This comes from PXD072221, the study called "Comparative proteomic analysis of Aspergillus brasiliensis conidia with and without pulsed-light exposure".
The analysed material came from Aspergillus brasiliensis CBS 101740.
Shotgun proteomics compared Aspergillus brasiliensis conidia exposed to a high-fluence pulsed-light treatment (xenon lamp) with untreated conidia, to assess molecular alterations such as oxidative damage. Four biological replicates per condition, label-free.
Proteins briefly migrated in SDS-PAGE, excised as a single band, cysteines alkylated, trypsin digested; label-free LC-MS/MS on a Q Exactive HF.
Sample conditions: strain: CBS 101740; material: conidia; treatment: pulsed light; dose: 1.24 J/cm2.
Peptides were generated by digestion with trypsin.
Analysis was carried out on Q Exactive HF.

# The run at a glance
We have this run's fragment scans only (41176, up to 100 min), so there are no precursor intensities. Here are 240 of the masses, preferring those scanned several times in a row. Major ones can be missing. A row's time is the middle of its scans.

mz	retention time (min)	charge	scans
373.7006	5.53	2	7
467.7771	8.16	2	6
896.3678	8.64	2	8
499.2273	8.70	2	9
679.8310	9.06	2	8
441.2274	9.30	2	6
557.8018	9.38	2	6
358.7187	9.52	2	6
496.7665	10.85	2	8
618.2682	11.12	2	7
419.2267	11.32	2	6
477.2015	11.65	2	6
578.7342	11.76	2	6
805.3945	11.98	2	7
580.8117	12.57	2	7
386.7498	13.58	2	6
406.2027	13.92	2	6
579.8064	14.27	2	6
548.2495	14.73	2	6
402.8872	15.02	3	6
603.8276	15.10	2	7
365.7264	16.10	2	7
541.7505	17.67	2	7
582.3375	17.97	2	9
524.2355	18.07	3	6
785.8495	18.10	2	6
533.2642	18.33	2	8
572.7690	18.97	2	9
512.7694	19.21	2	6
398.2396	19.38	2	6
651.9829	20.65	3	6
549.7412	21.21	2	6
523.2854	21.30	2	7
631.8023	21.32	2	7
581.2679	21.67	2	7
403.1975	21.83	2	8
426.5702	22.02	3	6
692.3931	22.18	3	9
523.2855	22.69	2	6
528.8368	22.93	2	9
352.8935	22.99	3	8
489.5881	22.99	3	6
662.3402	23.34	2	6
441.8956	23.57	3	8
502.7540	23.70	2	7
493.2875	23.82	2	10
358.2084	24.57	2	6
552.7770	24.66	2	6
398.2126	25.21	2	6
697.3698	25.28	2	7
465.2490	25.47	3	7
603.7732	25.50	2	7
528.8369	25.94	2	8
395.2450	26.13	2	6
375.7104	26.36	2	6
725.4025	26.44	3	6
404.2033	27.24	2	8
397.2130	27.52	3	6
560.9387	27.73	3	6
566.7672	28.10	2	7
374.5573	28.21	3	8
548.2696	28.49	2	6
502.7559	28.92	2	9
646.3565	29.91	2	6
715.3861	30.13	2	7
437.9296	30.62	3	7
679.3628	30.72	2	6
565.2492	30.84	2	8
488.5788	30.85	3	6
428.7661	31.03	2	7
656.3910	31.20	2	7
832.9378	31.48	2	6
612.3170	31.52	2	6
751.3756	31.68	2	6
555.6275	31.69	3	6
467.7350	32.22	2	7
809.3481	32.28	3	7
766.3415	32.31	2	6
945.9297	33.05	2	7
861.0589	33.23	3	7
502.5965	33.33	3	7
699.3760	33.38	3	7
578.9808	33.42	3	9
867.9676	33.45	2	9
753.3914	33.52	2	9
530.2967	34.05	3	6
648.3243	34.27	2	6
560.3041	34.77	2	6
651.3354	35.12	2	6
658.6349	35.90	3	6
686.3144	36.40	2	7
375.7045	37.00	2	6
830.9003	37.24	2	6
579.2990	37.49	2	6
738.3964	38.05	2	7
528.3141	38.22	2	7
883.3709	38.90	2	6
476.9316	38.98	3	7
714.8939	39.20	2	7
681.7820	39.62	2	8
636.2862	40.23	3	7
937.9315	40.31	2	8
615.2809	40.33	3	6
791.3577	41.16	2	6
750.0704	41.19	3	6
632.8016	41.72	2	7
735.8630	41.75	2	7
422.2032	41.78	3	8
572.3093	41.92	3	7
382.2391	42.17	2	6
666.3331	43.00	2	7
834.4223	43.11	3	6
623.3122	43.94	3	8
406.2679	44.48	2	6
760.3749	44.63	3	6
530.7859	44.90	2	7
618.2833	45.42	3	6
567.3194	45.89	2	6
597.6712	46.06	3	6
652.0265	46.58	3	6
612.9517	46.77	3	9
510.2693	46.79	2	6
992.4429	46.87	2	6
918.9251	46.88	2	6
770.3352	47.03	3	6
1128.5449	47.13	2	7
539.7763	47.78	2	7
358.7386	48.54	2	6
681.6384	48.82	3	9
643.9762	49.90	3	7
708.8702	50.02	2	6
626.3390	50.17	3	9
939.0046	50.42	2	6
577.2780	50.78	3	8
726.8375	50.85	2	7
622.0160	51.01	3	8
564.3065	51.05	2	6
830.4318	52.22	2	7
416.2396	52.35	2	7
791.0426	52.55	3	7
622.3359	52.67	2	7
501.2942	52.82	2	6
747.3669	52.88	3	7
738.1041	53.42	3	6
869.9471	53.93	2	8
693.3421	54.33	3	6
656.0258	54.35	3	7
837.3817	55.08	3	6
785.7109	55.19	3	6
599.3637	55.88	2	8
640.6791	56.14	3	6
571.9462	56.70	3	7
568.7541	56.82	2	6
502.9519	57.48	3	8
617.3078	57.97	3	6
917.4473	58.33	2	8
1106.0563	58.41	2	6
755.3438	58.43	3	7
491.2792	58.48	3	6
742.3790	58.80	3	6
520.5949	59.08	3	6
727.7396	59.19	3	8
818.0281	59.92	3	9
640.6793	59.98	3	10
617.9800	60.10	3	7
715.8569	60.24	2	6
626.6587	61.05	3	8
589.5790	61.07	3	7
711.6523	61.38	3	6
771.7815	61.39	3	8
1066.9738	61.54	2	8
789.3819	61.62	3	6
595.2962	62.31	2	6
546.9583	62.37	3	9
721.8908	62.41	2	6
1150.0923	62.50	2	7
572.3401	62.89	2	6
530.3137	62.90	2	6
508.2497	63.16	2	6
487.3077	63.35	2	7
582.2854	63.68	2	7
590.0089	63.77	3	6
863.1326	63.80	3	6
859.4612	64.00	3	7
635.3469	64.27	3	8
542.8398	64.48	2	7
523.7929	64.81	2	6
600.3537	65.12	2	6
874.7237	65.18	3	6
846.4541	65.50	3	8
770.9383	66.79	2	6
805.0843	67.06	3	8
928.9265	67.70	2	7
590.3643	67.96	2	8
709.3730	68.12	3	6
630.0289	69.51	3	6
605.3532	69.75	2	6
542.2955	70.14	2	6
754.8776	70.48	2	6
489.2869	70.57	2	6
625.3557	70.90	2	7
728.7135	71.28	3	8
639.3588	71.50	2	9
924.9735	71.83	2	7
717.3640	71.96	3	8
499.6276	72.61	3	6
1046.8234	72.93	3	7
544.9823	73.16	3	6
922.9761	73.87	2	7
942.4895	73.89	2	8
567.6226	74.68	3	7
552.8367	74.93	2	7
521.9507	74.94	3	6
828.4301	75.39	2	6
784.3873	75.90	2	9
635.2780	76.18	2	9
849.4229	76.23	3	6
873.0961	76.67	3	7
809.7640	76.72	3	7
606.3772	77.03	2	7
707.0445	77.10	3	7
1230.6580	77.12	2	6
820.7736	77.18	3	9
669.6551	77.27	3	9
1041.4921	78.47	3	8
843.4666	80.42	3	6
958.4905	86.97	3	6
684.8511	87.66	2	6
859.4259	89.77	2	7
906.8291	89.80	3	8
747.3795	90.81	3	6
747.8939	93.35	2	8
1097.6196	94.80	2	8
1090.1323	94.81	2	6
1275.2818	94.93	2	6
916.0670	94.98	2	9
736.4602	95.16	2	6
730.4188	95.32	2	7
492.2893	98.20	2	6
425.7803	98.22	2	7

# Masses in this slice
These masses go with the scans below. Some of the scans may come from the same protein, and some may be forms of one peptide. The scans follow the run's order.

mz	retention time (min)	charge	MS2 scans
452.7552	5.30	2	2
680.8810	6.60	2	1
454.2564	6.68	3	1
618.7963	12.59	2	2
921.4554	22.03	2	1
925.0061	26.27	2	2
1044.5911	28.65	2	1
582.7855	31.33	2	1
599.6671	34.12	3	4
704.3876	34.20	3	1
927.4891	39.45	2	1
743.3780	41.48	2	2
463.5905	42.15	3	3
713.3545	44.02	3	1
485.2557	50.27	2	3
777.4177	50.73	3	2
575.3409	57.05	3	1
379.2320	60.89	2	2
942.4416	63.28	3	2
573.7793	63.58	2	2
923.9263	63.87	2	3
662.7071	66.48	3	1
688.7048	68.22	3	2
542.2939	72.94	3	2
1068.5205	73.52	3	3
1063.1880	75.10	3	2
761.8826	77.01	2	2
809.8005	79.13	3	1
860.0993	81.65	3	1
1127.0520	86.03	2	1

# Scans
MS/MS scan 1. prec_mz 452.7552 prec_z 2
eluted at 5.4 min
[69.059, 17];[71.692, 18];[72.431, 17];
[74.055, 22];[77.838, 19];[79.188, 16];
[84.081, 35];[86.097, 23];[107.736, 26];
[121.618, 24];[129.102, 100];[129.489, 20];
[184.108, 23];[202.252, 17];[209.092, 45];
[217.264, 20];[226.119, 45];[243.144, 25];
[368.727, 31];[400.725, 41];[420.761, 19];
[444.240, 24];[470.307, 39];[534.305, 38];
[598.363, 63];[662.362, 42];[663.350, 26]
Ion assignments: no assignments
Call: unidentified

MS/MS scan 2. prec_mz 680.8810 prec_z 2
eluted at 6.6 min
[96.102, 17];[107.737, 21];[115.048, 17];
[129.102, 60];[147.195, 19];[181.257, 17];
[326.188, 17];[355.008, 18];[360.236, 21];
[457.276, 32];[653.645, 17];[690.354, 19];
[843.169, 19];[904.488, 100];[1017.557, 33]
Ion assignments: 326.19 -> b(3)-18 | 360.24 -> y(3) | 457.28 -> b(4) | 690.35 -> y(6) | 904.49 -> y(8) | 1017.56 -> y(9)
Call: TNKITITNDKGR
Probability: 90%
Not ruled out: none in contention
Source protein: Endoplasmic reticulum chaperone BIP (ASPBRDRAFT_54786, A0A1L9UND1)

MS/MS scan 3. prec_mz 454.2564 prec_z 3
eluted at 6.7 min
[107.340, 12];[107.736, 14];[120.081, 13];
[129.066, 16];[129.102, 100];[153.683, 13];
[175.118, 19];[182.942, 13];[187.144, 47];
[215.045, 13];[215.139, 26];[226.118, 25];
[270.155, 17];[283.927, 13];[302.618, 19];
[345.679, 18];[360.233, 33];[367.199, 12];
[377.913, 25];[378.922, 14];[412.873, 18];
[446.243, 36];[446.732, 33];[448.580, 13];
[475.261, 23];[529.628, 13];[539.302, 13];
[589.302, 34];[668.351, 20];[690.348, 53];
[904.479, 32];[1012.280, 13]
Same neutral mass as scan 2, in a different charge state and at about the same time. The peaks in common include scan 2's y(3), y(6) and y(8).
Ion assignments: 175.12 -> y(1) | 345.68 -> y(6)^2 | 360.23 -> y(3) | 448.58 -> precursor-17^3 | 475.26 -> y(4) | 589.30 -> y(5) | 690.35 -> y(6) | 904.48 -> y(8)
Call: TNKITITNDKGR
Probability: 99%
Not ruled out: none in contention
Source protein: Endoplasmic reticulum chaperone BIP (ASPBRDRAFT_54786, A0A1L9UND1)

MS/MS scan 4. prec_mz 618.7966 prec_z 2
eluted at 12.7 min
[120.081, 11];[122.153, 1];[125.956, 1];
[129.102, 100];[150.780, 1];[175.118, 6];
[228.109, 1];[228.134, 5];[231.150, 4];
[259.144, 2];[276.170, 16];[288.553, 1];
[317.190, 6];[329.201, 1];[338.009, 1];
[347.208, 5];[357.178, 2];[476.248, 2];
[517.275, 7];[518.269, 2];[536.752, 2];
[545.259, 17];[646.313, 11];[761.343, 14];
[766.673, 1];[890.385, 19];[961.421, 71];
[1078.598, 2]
Ion assignments: 120.08 -> imm(F) | 175.12 -> y(1) | 259.14 -> y(5)^2 | 276.17 -> b(2) | 317.19 -> y(3) | 329.20 -> b(3)-18 | 347.21 -> b(3) | 476.25 -> b(4) | 517.28 -> y(5) | 536.75 -> y(10)-17^2 | 545.26 -> y(10)^2 | 646.31 -> y(6) | 761.34 -> y(7) | 890.39 -> y(8) | 961.42 -> y(9)
Call: FKAEDEAEAAR
Probability: 99%
Not ruled out: none in contention
Source protein: Endoplasmic reticulum chaperone BIP (ASPBRDRAFT_54786, A0A1L9UND1)

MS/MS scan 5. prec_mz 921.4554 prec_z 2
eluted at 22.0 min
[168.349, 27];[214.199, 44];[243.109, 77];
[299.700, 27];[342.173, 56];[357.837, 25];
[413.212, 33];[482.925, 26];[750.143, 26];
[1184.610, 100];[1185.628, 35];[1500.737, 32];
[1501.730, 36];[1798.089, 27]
Ion assignments: 243.11 -> b(2) | 342.17 -> b(3) | 413.21 -> b(4) | 1184.61 -> y(10) | 1500.74 -> y(13) | 1501.73 -> y(13) iso1
Call: NQVAMNPHNTVFDAKR
Probability: 90%
Not ruled out: none in contention
Source protein: Endoplasmic reticulum chaperone BIP (ASPBRDRAFT_54786, A0A1L9UND1)

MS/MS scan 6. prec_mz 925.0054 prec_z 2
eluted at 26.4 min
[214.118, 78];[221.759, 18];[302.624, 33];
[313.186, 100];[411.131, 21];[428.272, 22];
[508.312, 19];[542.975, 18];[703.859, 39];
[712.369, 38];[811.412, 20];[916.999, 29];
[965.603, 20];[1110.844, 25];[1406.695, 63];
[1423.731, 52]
Ion assignments: 214.12 -> b(2) | 313.19 -> b(3) | 428.27 -> y(3) | 703.86 -> y(12)-17^2 | 712.37 -> y(12)^2 | 1406.70 -> y(12)-17 | 1423.73 -> y(12)
Call: VNVIPVSQQQAQERPR
Probability: 90%
Not ruled out: none in contention
Source protein: 40S ribosomal protein S17 (ASPBRDRAFT_55138, A0A1L9UJK7)

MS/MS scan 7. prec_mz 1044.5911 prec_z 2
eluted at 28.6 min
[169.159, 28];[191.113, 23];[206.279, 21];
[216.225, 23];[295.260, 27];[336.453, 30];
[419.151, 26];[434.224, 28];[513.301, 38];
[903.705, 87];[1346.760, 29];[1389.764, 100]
Ion assignments: 434.22 -> y(4) | 513.30 -> b(5) | 1389.76 -> y(12)
Call: VVDKAGKPIIEVEFKGETK via the M+1 peak
Probability: 60%
Not ruled out: something else (40%)
Source protein: Endoplasmic reticulum chaperone BIP (ASPBRDRAFT_54786, A0A1L9UND1), if the peptide is right

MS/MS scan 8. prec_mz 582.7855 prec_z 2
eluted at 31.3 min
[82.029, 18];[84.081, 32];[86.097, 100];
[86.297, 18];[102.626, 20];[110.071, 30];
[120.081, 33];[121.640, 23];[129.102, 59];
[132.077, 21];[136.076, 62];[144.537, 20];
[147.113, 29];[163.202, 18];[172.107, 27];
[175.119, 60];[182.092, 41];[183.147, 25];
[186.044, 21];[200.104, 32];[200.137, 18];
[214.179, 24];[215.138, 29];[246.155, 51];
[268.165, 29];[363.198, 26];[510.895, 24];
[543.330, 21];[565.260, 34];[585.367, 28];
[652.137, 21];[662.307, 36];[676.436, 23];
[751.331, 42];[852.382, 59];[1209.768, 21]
Ion assignments: 86.10 -> imm(L/I) | 120.08 -> imm(F) | 172.11 -> a(2) | 175.12 -> y(1) | 182.09 -> b(2)-18 | 200.10 -> b(2) | 246.16 -> y(2) | 751.33 -> y(6) | 852.38 -> y(7)
Call: QAITNFEDAR
Probability: 99%
Not ruled out: none in contention
Source protein: Serine/threonine-protein phosphatase (ASPBRDRAFT_54300, A0A1L9UL65)

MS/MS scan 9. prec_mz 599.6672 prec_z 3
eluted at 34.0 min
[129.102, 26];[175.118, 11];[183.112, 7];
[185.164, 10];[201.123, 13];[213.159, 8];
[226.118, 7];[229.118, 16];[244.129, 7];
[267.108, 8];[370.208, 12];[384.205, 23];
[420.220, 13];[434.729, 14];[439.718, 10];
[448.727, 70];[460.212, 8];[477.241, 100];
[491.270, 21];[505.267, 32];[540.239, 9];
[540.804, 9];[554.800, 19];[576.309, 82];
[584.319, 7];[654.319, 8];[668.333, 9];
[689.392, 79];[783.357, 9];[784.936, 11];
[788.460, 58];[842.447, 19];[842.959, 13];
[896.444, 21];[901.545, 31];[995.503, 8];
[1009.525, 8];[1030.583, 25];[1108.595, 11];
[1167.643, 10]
Ion assignments: 175.12 -> y(1) | 185.16 -> int. IV-28 | 201.12 -> a(2) | 213.16 -> int. IV | 229.12 -> b(2) | 244.13 -> int. DK | 267.11 -> int. HE | 384.21 -> b(7)^2 | 420.22 -> y(4) | 439.72 -> b(8)-18^2 | 448.73 -> b(8)^2 | 460.21 -> y(5)-17 | 477.24 -> y(5) | 505.27 -> b(9)^2 | 554.80 -> b(10)^2 | 576.31 -> y(6) | 584.32 -> y(11)^2 | 689.39 -> y(7) | 784.94 -> y(15)^2 | 788.46 -> y(8) | 842.45 -> y(16)^2 | 896.44 -> b(8) | 901.55 -> y(9) | 1009.53 -> b(9) | 1030.58 -> y(10) | 1108.60 -> b(10) | 1167.64 -> y(11)
Call: IDKSSVHEIVLVGGSTR
Probability: 99%
Not ruled out: none in contention
Source protein: Endoplasmic reticulum chaperone BIP (ASPBRDRAFT_54786, A0A1L9UND1)

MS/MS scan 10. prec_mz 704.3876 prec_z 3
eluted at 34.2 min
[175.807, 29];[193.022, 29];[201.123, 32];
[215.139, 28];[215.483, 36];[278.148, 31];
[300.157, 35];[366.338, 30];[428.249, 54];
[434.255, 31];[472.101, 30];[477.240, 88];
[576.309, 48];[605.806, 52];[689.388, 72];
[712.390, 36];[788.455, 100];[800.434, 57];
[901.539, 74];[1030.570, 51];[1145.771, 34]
Relative to scan 9, this peptide measures about 314.16 Da heavier. Recurring here: that scan's y(5), y(6), y(7), y(8), y(9) and y(10). Moved by the same mass, divided by the ion's charge: that scan's b(8)^2 to 605.81 (b(11)^2 here).
Ion assignments: 428.25 -> b(4) | 477.24 -> y(5) | 576.31 -> y(6) | 605.81 -> b(11)^2 | 689.39 -> y(7) | 712.39 -> y(14)-17^2 | 788.46 -> y(8) | 901.54 -> y(9) | 1030.57 -> y(10)
Call: DAKIDKSSVHEIVLVGGSTR
Probability: 90%
Not ruled out: none in contention
Source protein: Endoplasmic reticulum chaperone BIP (ASPBRDRAFT_54786, A0A1L9UND1)

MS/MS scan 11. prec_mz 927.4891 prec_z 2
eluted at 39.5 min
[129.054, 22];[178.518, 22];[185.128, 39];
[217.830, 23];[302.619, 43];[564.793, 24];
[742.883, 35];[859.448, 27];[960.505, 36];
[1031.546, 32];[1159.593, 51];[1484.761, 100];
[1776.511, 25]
Ion assignments: 185.13 -> b(2) | 742.88 -> y(14)^2 | 960.51 -> y(9) | 1031.55 -> y(10) | 1159.59 -> y(11) | 1484.76 -> y(14)
Call: LAGQPEVQATASGQEVIR
Probability: 90%
Not ruled out: none in contention
Source protein: Nucleic acid-binding protein (ASPBRDRAFT_46734, A0A1L9UA83)

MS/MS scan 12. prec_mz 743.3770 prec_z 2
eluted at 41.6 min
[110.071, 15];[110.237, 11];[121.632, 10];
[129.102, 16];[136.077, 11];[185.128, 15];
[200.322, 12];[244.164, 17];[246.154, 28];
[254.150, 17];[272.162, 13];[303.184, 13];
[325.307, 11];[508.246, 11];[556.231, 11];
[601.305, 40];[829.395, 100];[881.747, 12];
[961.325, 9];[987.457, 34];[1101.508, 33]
Ion assignments: 185.13 -> b(2) | 244.16 -> a(3) | 254.15 -> b(3)-18 | 272.16 -> b(3) | 601.31 -> y(5) | 829.40 -> y(7) | 987.46 -> y(9) | 1101.51 -> y(10)
Call: ALSLNGTPMPNTNR
Probability: 90%
Not ruled out: none in contention
Source protein: RRM domain-containing protein (ASPBRDRAFT_137633, A0A1L9U4K3)

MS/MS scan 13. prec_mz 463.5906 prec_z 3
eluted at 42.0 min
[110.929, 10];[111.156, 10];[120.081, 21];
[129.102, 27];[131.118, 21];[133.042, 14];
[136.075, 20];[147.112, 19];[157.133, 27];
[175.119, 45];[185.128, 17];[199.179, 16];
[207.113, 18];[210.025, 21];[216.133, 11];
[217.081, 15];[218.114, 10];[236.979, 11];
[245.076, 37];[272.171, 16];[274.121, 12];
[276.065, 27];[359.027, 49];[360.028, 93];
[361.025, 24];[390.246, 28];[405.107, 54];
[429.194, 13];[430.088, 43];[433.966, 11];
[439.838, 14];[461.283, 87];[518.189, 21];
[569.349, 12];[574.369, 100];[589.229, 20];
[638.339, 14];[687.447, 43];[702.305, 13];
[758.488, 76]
Ion assignments: 133.04 -> imm(C(cam)) | 175.12 -> y(1) | 274.12 -> b(2) | 390.25 -> y(3) | 405.11 -> int. C[Carbamidomethyl]DE | 429.19 -> int. DEIA | 461.28 -> y(4) | 518.19 -> b(4) | 574.37 -> y(5) | 638.34 -> y(11)^2 | 687.45 -> y(6) | 702.31 -> b(6) | 758.49 -> y(7)
Call: IC[Carbamidomethyl]DEIAIIASKR
Probability: 99%
Not ruled out: none in contention
Source protein: 40S ribosomal protein S17 (ASPBRDRAFT_55138, A0A1L9UJK7)

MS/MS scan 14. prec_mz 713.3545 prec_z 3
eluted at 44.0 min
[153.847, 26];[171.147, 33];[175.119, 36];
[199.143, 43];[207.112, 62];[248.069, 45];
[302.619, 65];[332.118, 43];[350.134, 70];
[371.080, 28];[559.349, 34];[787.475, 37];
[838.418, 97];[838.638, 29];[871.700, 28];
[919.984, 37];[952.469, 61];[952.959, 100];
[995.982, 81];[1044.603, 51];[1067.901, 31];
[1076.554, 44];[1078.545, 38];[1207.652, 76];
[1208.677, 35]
Ion assignments: 175.12 -> y(1) | 207.11 -> a(2) | 332.12 -> b(3)-18 | 350.13 -> b(3) | 559.35 -> y(5) | 787.48 -> y(7) | 838.42 -> y(14)^2 | 952.47 -> y(16)^2 | 995.98 -> y(17)^2 | 1044.60 -> y(9) | 1207.65 -> y(10)
Call: FSDISDEHYEKEVTLVAR
Probability: 99%
Not ruled out: none in contention
Source protein: Aspartate--tRNA ligase, cytoplasmic (ASPBRDRAFT_123323, A0A1L9ULU7)

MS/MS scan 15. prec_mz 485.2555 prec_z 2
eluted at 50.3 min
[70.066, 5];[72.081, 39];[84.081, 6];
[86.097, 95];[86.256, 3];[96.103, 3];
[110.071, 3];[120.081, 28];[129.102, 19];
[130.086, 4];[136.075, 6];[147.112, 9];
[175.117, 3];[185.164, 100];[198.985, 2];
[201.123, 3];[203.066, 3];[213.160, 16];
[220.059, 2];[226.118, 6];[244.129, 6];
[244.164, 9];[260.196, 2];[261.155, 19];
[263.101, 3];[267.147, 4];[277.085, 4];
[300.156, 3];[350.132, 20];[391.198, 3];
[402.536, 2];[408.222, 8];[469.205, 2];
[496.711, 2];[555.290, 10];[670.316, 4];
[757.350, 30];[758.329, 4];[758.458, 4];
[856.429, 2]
Ion assignments: 72.08 -> imm(V) | 84.08 -> imm(K-17) | 86.10 -> imm(L/I) | 120.08 -> imm(F) | 129.10 -> y(1)-18 | 130.09 -> y(1)-17 | 147.11 -> y(1) | 185.16 -> a(2) | 203.07 -> int. SD | 213.16 -> b(2) | 244.13 -> y(2)-17 | 261.16 -> y(2) | 263.10 -> int. DF | 350.13 -> int. SDF | 391.20 -> y(3)-17 | 408.22 -> y(3) | 555.29 -> y(4) | 670.32 -> y(5) | 757.35 -> y(6)
Call: LVSDFFNK
Probability: 99%
Not ruled out: none in contention
Source protein: Endoplasmic reticulum chaperone BIP (ASPBRDRAFT_54786, A0A1L9UND1)

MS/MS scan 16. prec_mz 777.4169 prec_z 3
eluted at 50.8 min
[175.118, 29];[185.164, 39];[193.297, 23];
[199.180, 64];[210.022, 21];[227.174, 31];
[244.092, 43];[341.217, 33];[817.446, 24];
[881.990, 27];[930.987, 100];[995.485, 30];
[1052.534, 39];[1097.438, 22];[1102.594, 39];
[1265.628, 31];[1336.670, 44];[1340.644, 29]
Ion assignments: 175.12 -> y(1) | 199.18 -> a(2) | 227.17 -> b(2) | 244.09 -> int. NE | 341.22 -> b(3) | 817.45 -> y(7) | 930.99 -> y(18)^2 | 1052.53 -> y(20)^2 | 1102.59 -> y(10) | 1265.63 -> y(11) | 1336.67 -> y(12)
Call: IINEPTAAAIAYGLDKKAEGER
Probability: 90%
Not ruled out: none in contention
Source protein: Endoplasmic reticulum chaperone BIP (ASPBRDRAFT_54786, A0A1L9UND1)

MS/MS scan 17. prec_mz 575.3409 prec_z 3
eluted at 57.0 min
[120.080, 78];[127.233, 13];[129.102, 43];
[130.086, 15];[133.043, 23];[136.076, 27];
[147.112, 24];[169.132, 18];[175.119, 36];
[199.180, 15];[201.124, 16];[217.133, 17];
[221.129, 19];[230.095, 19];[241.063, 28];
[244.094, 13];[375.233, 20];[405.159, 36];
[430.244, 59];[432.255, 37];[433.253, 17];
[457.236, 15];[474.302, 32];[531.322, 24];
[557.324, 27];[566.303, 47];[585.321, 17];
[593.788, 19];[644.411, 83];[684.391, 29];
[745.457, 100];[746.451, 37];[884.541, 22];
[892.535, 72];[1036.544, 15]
Ion assignments: no assignments
Call: unidentified

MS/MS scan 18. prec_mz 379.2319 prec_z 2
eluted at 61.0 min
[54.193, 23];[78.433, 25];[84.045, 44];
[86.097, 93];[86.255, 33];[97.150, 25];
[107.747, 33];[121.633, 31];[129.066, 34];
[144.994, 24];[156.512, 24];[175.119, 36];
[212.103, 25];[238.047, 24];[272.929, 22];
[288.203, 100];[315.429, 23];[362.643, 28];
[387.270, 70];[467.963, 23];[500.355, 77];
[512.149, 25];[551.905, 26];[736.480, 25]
Ion assignments: 84.05 -> imm(E-18) | 86.10 -> imm(L/I) | 129.07 -> b(2) | 175.12 -> y(1) | 387.27 -> y(3) | 500.36 -> y(4)
Call: GAEIIVR
Probability: 95%
Not ruled out: none in contention
Source protein: alpha-L-rhamnosidase (ASPBRDRAFT_164608, A0A1L9U2K0)

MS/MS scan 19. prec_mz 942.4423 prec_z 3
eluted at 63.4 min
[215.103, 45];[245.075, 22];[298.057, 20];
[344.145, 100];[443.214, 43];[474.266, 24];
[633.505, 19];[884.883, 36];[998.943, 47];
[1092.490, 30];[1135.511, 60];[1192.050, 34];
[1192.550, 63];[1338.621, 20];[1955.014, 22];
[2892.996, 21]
Ion assignments: 215.10 -> b(2) | 245.08 -> int. DE | 344.15 -> b(3) | 443.21 -> b(4) | 474.27 -> y(4) | 998.94 -> y(17)^2 | 1135.51 -> y(19)^2 | 1192.05 -> y(20)^2 | 1192.55 -> y(20)^2 iso1 | 1338.62 -> y(11)
Call: VDEVISWLDSNQTAEKDEYEAQQK
Probability: 90%
Not ruled out: none in contention
Source protein: Endoplasmic reticulum chaperone BIP (ASPBRDRAFT_54786, A0A1L9UND1)

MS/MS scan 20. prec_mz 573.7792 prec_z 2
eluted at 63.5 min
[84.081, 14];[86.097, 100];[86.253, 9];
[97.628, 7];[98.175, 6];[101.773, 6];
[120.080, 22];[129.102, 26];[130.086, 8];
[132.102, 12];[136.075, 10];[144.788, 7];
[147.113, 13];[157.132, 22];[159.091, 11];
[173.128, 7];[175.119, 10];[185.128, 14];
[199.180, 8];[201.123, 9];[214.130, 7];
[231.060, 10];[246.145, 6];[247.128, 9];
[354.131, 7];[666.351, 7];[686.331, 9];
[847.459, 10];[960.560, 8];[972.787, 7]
Ion assignments: no assignments
Call: unassigned

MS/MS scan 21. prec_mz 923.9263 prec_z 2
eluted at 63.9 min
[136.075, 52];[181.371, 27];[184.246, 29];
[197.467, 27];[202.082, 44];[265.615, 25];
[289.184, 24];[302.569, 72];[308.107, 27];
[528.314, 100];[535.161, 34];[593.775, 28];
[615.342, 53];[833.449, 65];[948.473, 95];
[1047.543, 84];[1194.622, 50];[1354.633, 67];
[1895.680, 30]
Ion assignments: 136.08 -> imm(Y) | 202.08 -> b(2) | 289.18 -> y(3) | 308.11 -> int. C[Carbamidomethyl]F | 528.31 -> y(6) | 615.34 -> y(7) | 833.45 -> y(9) | 948.47 -> y(10) | 1047.54 -> y(11) | 1194.62 -> y(12) | 1354.63 -> y(13)
Call: SNAGYC[Carbamidomethyl]FVDFASPAAAAK
Probability: 99%
Not ruled out: none in contention
Source protein: RRM domain-containing protein (ASPBRDRAFT_137633, A0A1L9U4K3)

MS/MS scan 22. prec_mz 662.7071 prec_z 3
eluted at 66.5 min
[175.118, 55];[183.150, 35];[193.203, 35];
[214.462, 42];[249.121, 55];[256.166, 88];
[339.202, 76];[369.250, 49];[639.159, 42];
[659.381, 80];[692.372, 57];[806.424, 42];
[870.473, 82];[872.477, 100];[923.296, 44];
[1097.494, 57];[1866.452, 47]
Ion assignments: 175.12 -> y(1) | 256.17 -> b(3) | 369.25 -> b(4) | 659.38 -> y(6) | 806.42 -> y(7)
Call: AALLIINGAGGVGAM[Oxidation]ATQIAR via the M+2 peak
Probability: 85%
Not ruled out: something else (15%)
Source protein: Enoyl reductase (ER) domain-containing protein (ASPBRDRAFT_60884, A0A1L9UZX6)

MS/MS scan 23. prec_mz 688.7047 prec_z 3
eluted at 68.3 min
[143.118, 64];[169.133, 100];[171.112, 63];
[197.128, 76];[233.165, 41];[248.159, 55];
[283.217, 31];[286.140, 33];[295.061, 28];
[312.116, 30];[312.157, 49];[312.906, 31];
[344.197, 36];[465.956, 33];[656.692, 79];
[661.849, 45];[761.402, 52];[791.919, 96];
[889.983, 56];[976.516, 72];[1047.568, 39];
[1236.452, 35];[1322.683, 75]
Ion assignments: 143.12 -> a(2) | 169.13 -> int. PV-28 | 171.11 -> b(2) | 197.13 -> int. PV | 248.16 -> y(2) | 286.14 -> b(3) | 344.20 -> int. PVF | 661.85 -> y(13)^2 | 761.40 -> y(7) | 791.92 -> y(15)^2 | 889.98 -> y(17)^2 | 976.52 -> y(9) | 1047.57 -> y(10) | 1322.68 -> y(13)
Call: VADPVFIGFAASKDVDIATK
Probability: 90%
Not ruled out: none in contention
Source protein: UDP-N-acetylglucosamine diphosphorylase (ASPBRDRAFT_48891, A0A1L9U4I9)

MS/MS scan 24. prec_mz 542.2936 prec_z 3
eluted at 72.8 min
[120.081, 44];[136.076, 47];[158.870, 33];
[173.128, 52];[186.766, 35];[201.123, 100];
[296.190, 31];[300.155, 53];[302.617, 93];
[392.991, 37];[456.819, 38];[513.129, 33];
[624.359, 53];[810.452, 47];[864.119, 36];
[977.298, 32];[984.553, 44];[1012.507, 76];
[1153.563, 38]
Ion assignments: 173.13 -> a(2) | 201.12 -> b(2) | 300.16 -> int. LAD | 624.36 -> y(5) | 810.45 -> y(7) | 1012.51 -> y(9)
Call: LSLADISDSVLQHAR
Probability: 90%
Not ruled out: none in contention
Source protein: Uncharacterized protein (ASPBRDRAFT_178039, A0A1L9UK32)

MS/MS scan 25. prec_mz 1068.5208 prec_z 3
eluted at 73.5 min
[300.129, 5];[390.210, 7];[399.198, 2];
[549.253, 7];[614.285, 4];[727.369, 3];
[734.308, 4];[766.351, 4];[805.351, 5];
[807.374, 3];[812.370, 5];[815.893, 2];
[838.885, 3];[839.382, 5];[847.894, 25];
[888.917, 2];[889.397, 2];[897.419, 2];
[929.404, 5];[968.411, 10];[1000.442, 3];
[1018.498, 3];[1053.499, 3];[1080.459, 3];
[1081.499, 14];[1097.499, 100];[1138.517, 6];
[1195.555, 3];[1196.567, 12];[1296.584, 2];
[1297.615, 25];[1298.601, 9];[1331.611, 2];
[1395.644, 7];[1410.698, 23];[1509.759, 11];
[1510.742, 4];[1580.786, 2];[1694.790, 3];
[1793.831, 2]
Ion assignments: 300.13 -> int. NNA | 390.21 -> y(3) | 399.20 -> int. VNNA | 549.25 -> y(9)^2 | 734.31 -> b(6) | 766.35 -> y(6) | 805.35 -> b(7) | 812.37 -> b(15)^2 | 838.89 -> b(16)-18^2 | 839.38 -> b(16)-17^2 | 847.89 -> b(16)^2 | 888.92 -> b(17)-17^2 | 897.42 -> b(17)^2 | 929.40 -> y(7) | 968.41 -> b(8) | 1000.44 -> y(8) | 1053.50 -> y(20)-17^2 | 1080.46 -> y(9)-17 | 1081.50 -> b(9) | 1097.50 -> y(9) | 1138.52 -> b(10) | 1195.56 -> b(11) | 1196.57 -> y(10) | 1296.58 -> b(12) | 1297.62 -> y(11) | 1395.64 -> b(13) | 1410.70 -> y(12) | 1509.76 -> y(13) | 1580.79 -> y(14) | 1694.79 -> b(16) | 1793.83 -> b(17)
Call: M[Oxidation]RETAEAYLGGTVNNAVITVPAYFNDSQR
Probability: 99%
Not ruled out: none in contention
Source protein: Endoplasmic reticulum chaperone BIP (ASPBRDRAFT_54786, A0A1L9UND1)

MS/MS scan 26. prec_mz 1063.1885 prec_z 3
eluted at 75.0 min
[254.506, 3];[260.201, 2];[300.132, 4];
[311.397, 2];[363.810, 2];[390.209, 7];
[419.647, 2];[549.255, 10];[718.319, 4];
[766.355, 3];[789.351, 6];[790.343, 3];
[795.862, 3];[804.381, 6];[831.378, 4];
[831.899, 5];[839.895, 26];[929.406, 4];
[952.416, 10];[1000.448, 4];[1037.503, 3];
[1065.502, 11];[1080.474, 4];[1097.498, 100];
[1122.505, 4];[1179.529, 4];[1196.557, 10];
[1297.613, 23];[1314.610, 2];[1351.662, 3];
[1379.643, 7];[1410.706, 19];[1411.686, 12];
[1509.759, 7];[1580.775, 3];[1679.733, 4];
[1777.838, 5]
Relative to scan 25, this peptide measures about 16.00 Da lighter. Shared peaks include scan 25's y(7), y(8), y(9), y(9)^2, y(10), y(11), y(12) and y(13). Moved by the same mass: that scan's b(6) to 718.32, b(7) to 789.35, b(8) to 952.42, b(9) to 1065.50, b(10) to 1122.51.
Ion assignments: 390.21 -> y(3) | 549.26 -> y(9)^2 | 718.32 -> b(6) | 766.36 -> y(6) | 789.35 -> b(7) | 795.86 -> b(15)-17^2 | 804.38 -> b(15)^2 | 831.38 -> b(16)-17^2 | 839.90 -> b(16)^2 | 929.41 -> y(7) | 952.42 -> b(8) | 1000.45 -> y(8) | 1037.50 -> b(20)-17^2 | 1065.50 -> b(9) | 1080.47 -> y(9)-17 | 1097.50 -> y(9) | 1122.51 -> b(10) | 1179.53 -> b(11) | 1196.56 -> y(10) | 1297.61 -> y(11) | 1351.66 -> a(13) | 1379.64 -> b(13) | 1410.71 -> y(12) | 1509.76 -> y(13) | 1777.84 -> b(17)
Call: MRETAEAYLGGTVNNAVITVPAYFNDSQR
Probability: 99%
Not ruled out: none in contention
Source protein: Endoplasmic reticulum chaperone BIP (ASPBRDRAFT_54786, A0A1L9UND1)

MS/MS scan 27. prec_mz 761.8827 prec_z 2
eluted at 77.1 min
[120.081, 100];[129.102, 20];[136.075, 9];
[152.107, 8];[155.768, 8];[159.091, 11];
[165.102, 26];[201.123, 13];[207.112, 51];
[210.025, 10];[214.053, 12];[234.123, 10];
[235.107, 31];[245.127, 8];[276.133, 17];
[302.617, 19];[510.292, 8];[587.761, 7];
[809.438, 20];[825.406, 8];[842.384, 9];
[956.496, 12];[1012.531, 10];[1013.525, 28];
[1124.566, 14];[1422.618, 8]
Ion assignments: 120.08 -> imm(F) | 129.10 -> y(1)-18 | 136.08 -> imm(Y) | 207.11 -> a(2) | 235.11 -> b(2) | 276.13 -> int. FQ | 510.29 -> y(4) | 809.44 -> y(7) | 956.50 -> y(8) | 1013.53 -> y(9) | 1124.57 -> y(10)-17
Call: SFFQGFGEITYVK
Probability: 90%
Not ruled out: none in contention
Source protein: RRM domain-containing protein (ASPBRDRAFT_137633, A0A1L9U4K3)

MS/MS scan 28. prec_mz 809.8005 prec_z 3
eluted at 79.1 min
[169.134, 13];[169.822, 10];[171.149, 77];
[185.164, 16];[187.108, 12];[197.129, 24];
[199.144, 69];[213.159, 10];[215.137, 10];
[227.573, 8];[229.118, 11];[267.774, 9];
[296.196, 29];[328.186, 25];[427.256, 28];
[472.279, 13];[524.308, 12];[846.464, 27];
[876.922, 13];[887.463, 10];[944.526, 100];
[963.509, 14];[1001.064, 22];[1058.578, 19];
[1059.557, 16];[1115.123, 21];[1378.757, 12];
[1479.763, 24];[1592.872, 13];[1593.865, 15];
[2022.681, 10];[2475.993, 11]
Ion assignments: 169.13 -> int. PV-28 | 171.15 -> a(2) | 185.16 -> int. VL-28 | 197.13 -> int. PV | 199.14 -> b(2) | 213.16 -> int. VL | 215.14 -> int. IT | 229.12 -> int. LD | 296.20 -> int. PVV | 328.19 -> int. VLD | 427.26 -> b(4) | 846.46 -> y(15)^2 | 944.53 -> y(17)^2 | 963.51 -> y(8) | 1001.06 -> y(18)^2 | 1058.58 -> y(19)^2 | 1115.12 -> y(20)^2 | 1479.76 -> y(13) | 1592.87 -> y(14) | 1593.87 -> y(14) iso1
Call: VVLDLPVVITTASRPETIQFTK
Probability: 90%
Not ruled out: none in contention
Source protein: Enoyl reductase (ER) domain-containing protein (ASPBRDRAFT_60884, A0A1L9UZX6)

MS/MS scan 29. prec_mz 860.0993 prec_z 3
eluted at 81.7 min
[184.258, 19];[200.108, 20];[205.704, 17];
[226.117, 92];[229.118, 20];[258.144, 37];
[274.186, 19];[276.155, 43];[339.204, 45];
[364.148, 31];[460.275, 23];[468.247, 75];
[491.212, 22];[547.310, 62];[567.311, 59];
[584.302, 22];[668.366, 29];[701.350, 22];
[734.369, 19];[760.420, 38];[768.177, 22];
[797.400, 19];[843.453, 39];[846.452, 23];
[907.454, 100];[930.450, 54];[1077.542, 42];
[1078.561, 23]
Ion assignments: 258.14 -> y(2)-18 | 276.16 -> y(2) | 339.20 -> int. PQI | 364.15 -> int. TFD | 460.28 -> y(4) | 468.25 -> int. PQIE | 491.21 -> int. FDLD | 547.31 -> y(5) | 567.31 -> int. PQIEV | 760.42 -> y(7) | 843.45 -> y(8)-64 | 907.45 -> y(8) | 1077.54 -> y(10)
Call: GVPQIEVTFDLDAN[Deamidated]GIM[Oxidation]NVSAIEK via the M+1 peak
Probability: 80%
Not ruled out: GVPQ[Deamidated]IEVTFDLDANGIM[Oxidation]NVSAIEK via the M+1 peak (5%); something else (15%)
Source protein: Endoplasmic reticulum chaperone BIP (ASPBRDRAFT_54786, A0A1L9UND1)

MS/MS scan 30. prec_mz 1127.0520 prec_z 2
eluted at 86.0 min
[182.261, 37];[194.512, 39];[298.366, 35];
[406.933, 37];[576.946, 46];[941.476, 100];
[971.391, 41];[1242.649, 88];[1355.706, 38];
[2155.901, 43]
Ion assignments: 941.48 -> y(8) | 1242.65 -> y(11) | 1355.71 -> y(12)
Call: DTNGSQFFITTVPTPWLDGR via the M+1 peak
Probability: 45%
Not ruled out: DTN[Deamidated]GSQFFITTVPTPWLDGR (10%); something else (45%)
Source protein: Peptidyl-prolyl cis-trans isomerase (ASPBRDRAFT_44225, A0A1L9UI09), if the peptide is right

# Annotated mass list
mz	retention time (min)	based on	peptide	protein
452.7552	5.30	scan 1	unassigned	-
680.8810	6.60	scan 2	TNKITITNDKGR	Endoplasmic reticulum chaperone BIP (A0A1L9UND1)
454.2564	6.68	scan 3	TNKITITNDKGR	Endoplasmic reticulum chaperone BIP (A0A1L9UND1)
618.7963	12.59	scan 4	FKAEDEAEAAR	Endoplasmic reticulum chaperone BIP (A0A1L9UND1)
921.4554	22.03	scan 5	NQVAMNPHNTVFDAKR	Endoplasmic reticulum chaperone BIP (A0A1L9UND1)
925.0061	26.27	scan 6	VNVIPVSQQQAQERPR	40S ribosomal protein S17 (A0A1L9UJK7)
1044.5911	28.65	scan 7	VVDKAGKPIIEVEFKGETK via the M+1 peak (uncertain)	Endoplasmic reticulum chaperone BIP (A0A1L9UND1), if the peptide is right
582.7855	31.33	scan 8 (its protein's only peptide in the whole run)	QAITNFEDAR	Serine/threonine-protein phosphatase (A0A1L9UL65) (rests on one peptide)
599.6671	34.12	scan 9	IDKSSVHEIVLVGGSTR	Endoplasmic reticulum chaperone BIP (A0A1L9UND1)
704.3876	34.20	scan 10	DAKIDKSSVHEIVLVGGSTR	Endoplasmic reticulum chaperone BIP (A0A1L9UND1)
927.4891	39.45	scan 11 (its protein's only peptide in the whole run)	LAGQPEVQATASGQEVIR	Nucleic acid-binding protein (A0A1L9UA83) (rests on one peptide)
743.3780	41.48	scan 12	ALSLNGTPMPNTNR	RRM domain-containing protein (A0A1L9U4K3)
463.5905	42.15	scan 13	IC[Carbamidomethyl]DEIAIIASKR	40S ribosomal protein S17 (A0A1L9UJK7)
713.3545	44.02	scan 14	FSDISDEHYEKEVTLVAR	Aspartate--tRNA ligase, cytoplasmic (A0A1L9ULU7)
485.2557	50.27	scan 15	LVSDFFNK	Endoplasmic reticulum chaperone BIP (A0A1L9UND1)
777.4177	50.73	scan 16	IINEPTAAAIAYGLDKKAEGER	Endoplasmic reticulum chaperone BIP (A0A1L9UND1)
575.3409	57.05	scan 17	unassigned	-
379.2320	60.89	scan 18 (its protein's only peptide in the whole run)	GAEIIVR	alpha-L-rhamnosidase (A0A1L9U2K0) (rests on one peptide)
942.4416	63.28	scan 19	VDEVISWLDSNQTAEKDEYEAQQK	Endoplasmic reticulum chaperone BIP (A0A1L9UND1)
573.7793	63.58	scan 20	unassigned	-
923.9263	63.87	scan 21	SNAGYC[Carbamidomethyl]FVDFASPAAAAK	RRM domain-containing protein (A0A1L9U4K3)
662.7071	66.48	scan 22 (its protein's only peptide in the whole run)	AALLIINGAGGVGAM[Oxidation]ATQIAR via the M+2 peak	Enoyl reductase (ER) domain-containing protein (A0A1L9UZX6) (rests on one peptide)
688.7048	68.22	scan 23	VADPVFIGFAASKDVDIATK	UDP-N-acetylglucosamine diphosphorylase (A0A1L9U4I9)
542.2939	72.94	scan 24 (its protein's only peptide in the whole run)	LSLADISDSVLQHAR	Uncharacterized protein (A0A1L9UK32) (rests on one peptide)
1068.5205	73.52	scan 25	M[Oxidation]RETAEAYLGGTVNNAVITVPAYFNDSQR	Endoplasmic reticulum chaperone BIP (A0A1L9UND1)
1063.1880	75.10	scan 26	MRETAEAYLGGTVNNAVITVPAYFNDSQR	Endoplasmic reticulum chaperone BIP (A0A1L9UND1)
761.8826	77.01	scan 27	SFFQGFGEITYVK	RRM domain-containing protein (A0A1L9U4K3)
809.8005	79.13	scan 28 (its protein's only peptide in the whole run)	VVLDLPVVITTASRPETIQFTK	Enoyl reductase (ER) domain-containing protein (A0A1L9UZX6) (rests on one peptide)
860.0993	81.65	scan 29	GVPQIEVTFDLDAN[Deamidated]GIM[Oxidation]NVSAIEK via the M+1 peak (uncertain)	Endoplasmic reticulum chaperone BIP (A0A1L9UND1)
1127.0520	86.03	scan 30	DTNGSQFFITTVPTPWLDGR via the M+1 peak (only a guess)	Peptidyl-prolyl cis-trans isomerase (A0A1L9UI09), if the peptide is right

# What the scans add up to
- Scans 2, 3, 4, 5, 9, 10, 15, 16, 19, 25, 26 and 29: 10 peptides of Endoplasmic reticulum chaperone BIP (ASPBRDRAFT_54786, A0A1L9UND1). These scans cover residues 55-70, 125-153, 170-191, 321-340, 347-354, 468-491, 496-507, 523-533 and 570-593 of its 637 residues. Scan 7 may belong here too.
- Scans 6 and 13: 2 peptides of 40S ribosomal protein S17 (ASPBRDRAFT_55138, A0A1L9UJK7). These scans cover residues 75-86 and 162-177 of its 180 residues.
- Scans 12, 21 and 27: 3 peptides of RRM domain-containing protein (ASPBRDRAFT_137633, A0A1L9U4K3). These scans cover residues 106-137 and 306-318 of its 403 residues.
- Scans 22 and 28: 2 peptides of Enoyl reductase (ER) domain-containing protein (ASPBRDRAFT_60884, A0A1L9UZX6). These scans cover residues 154-196 of its 350 residues.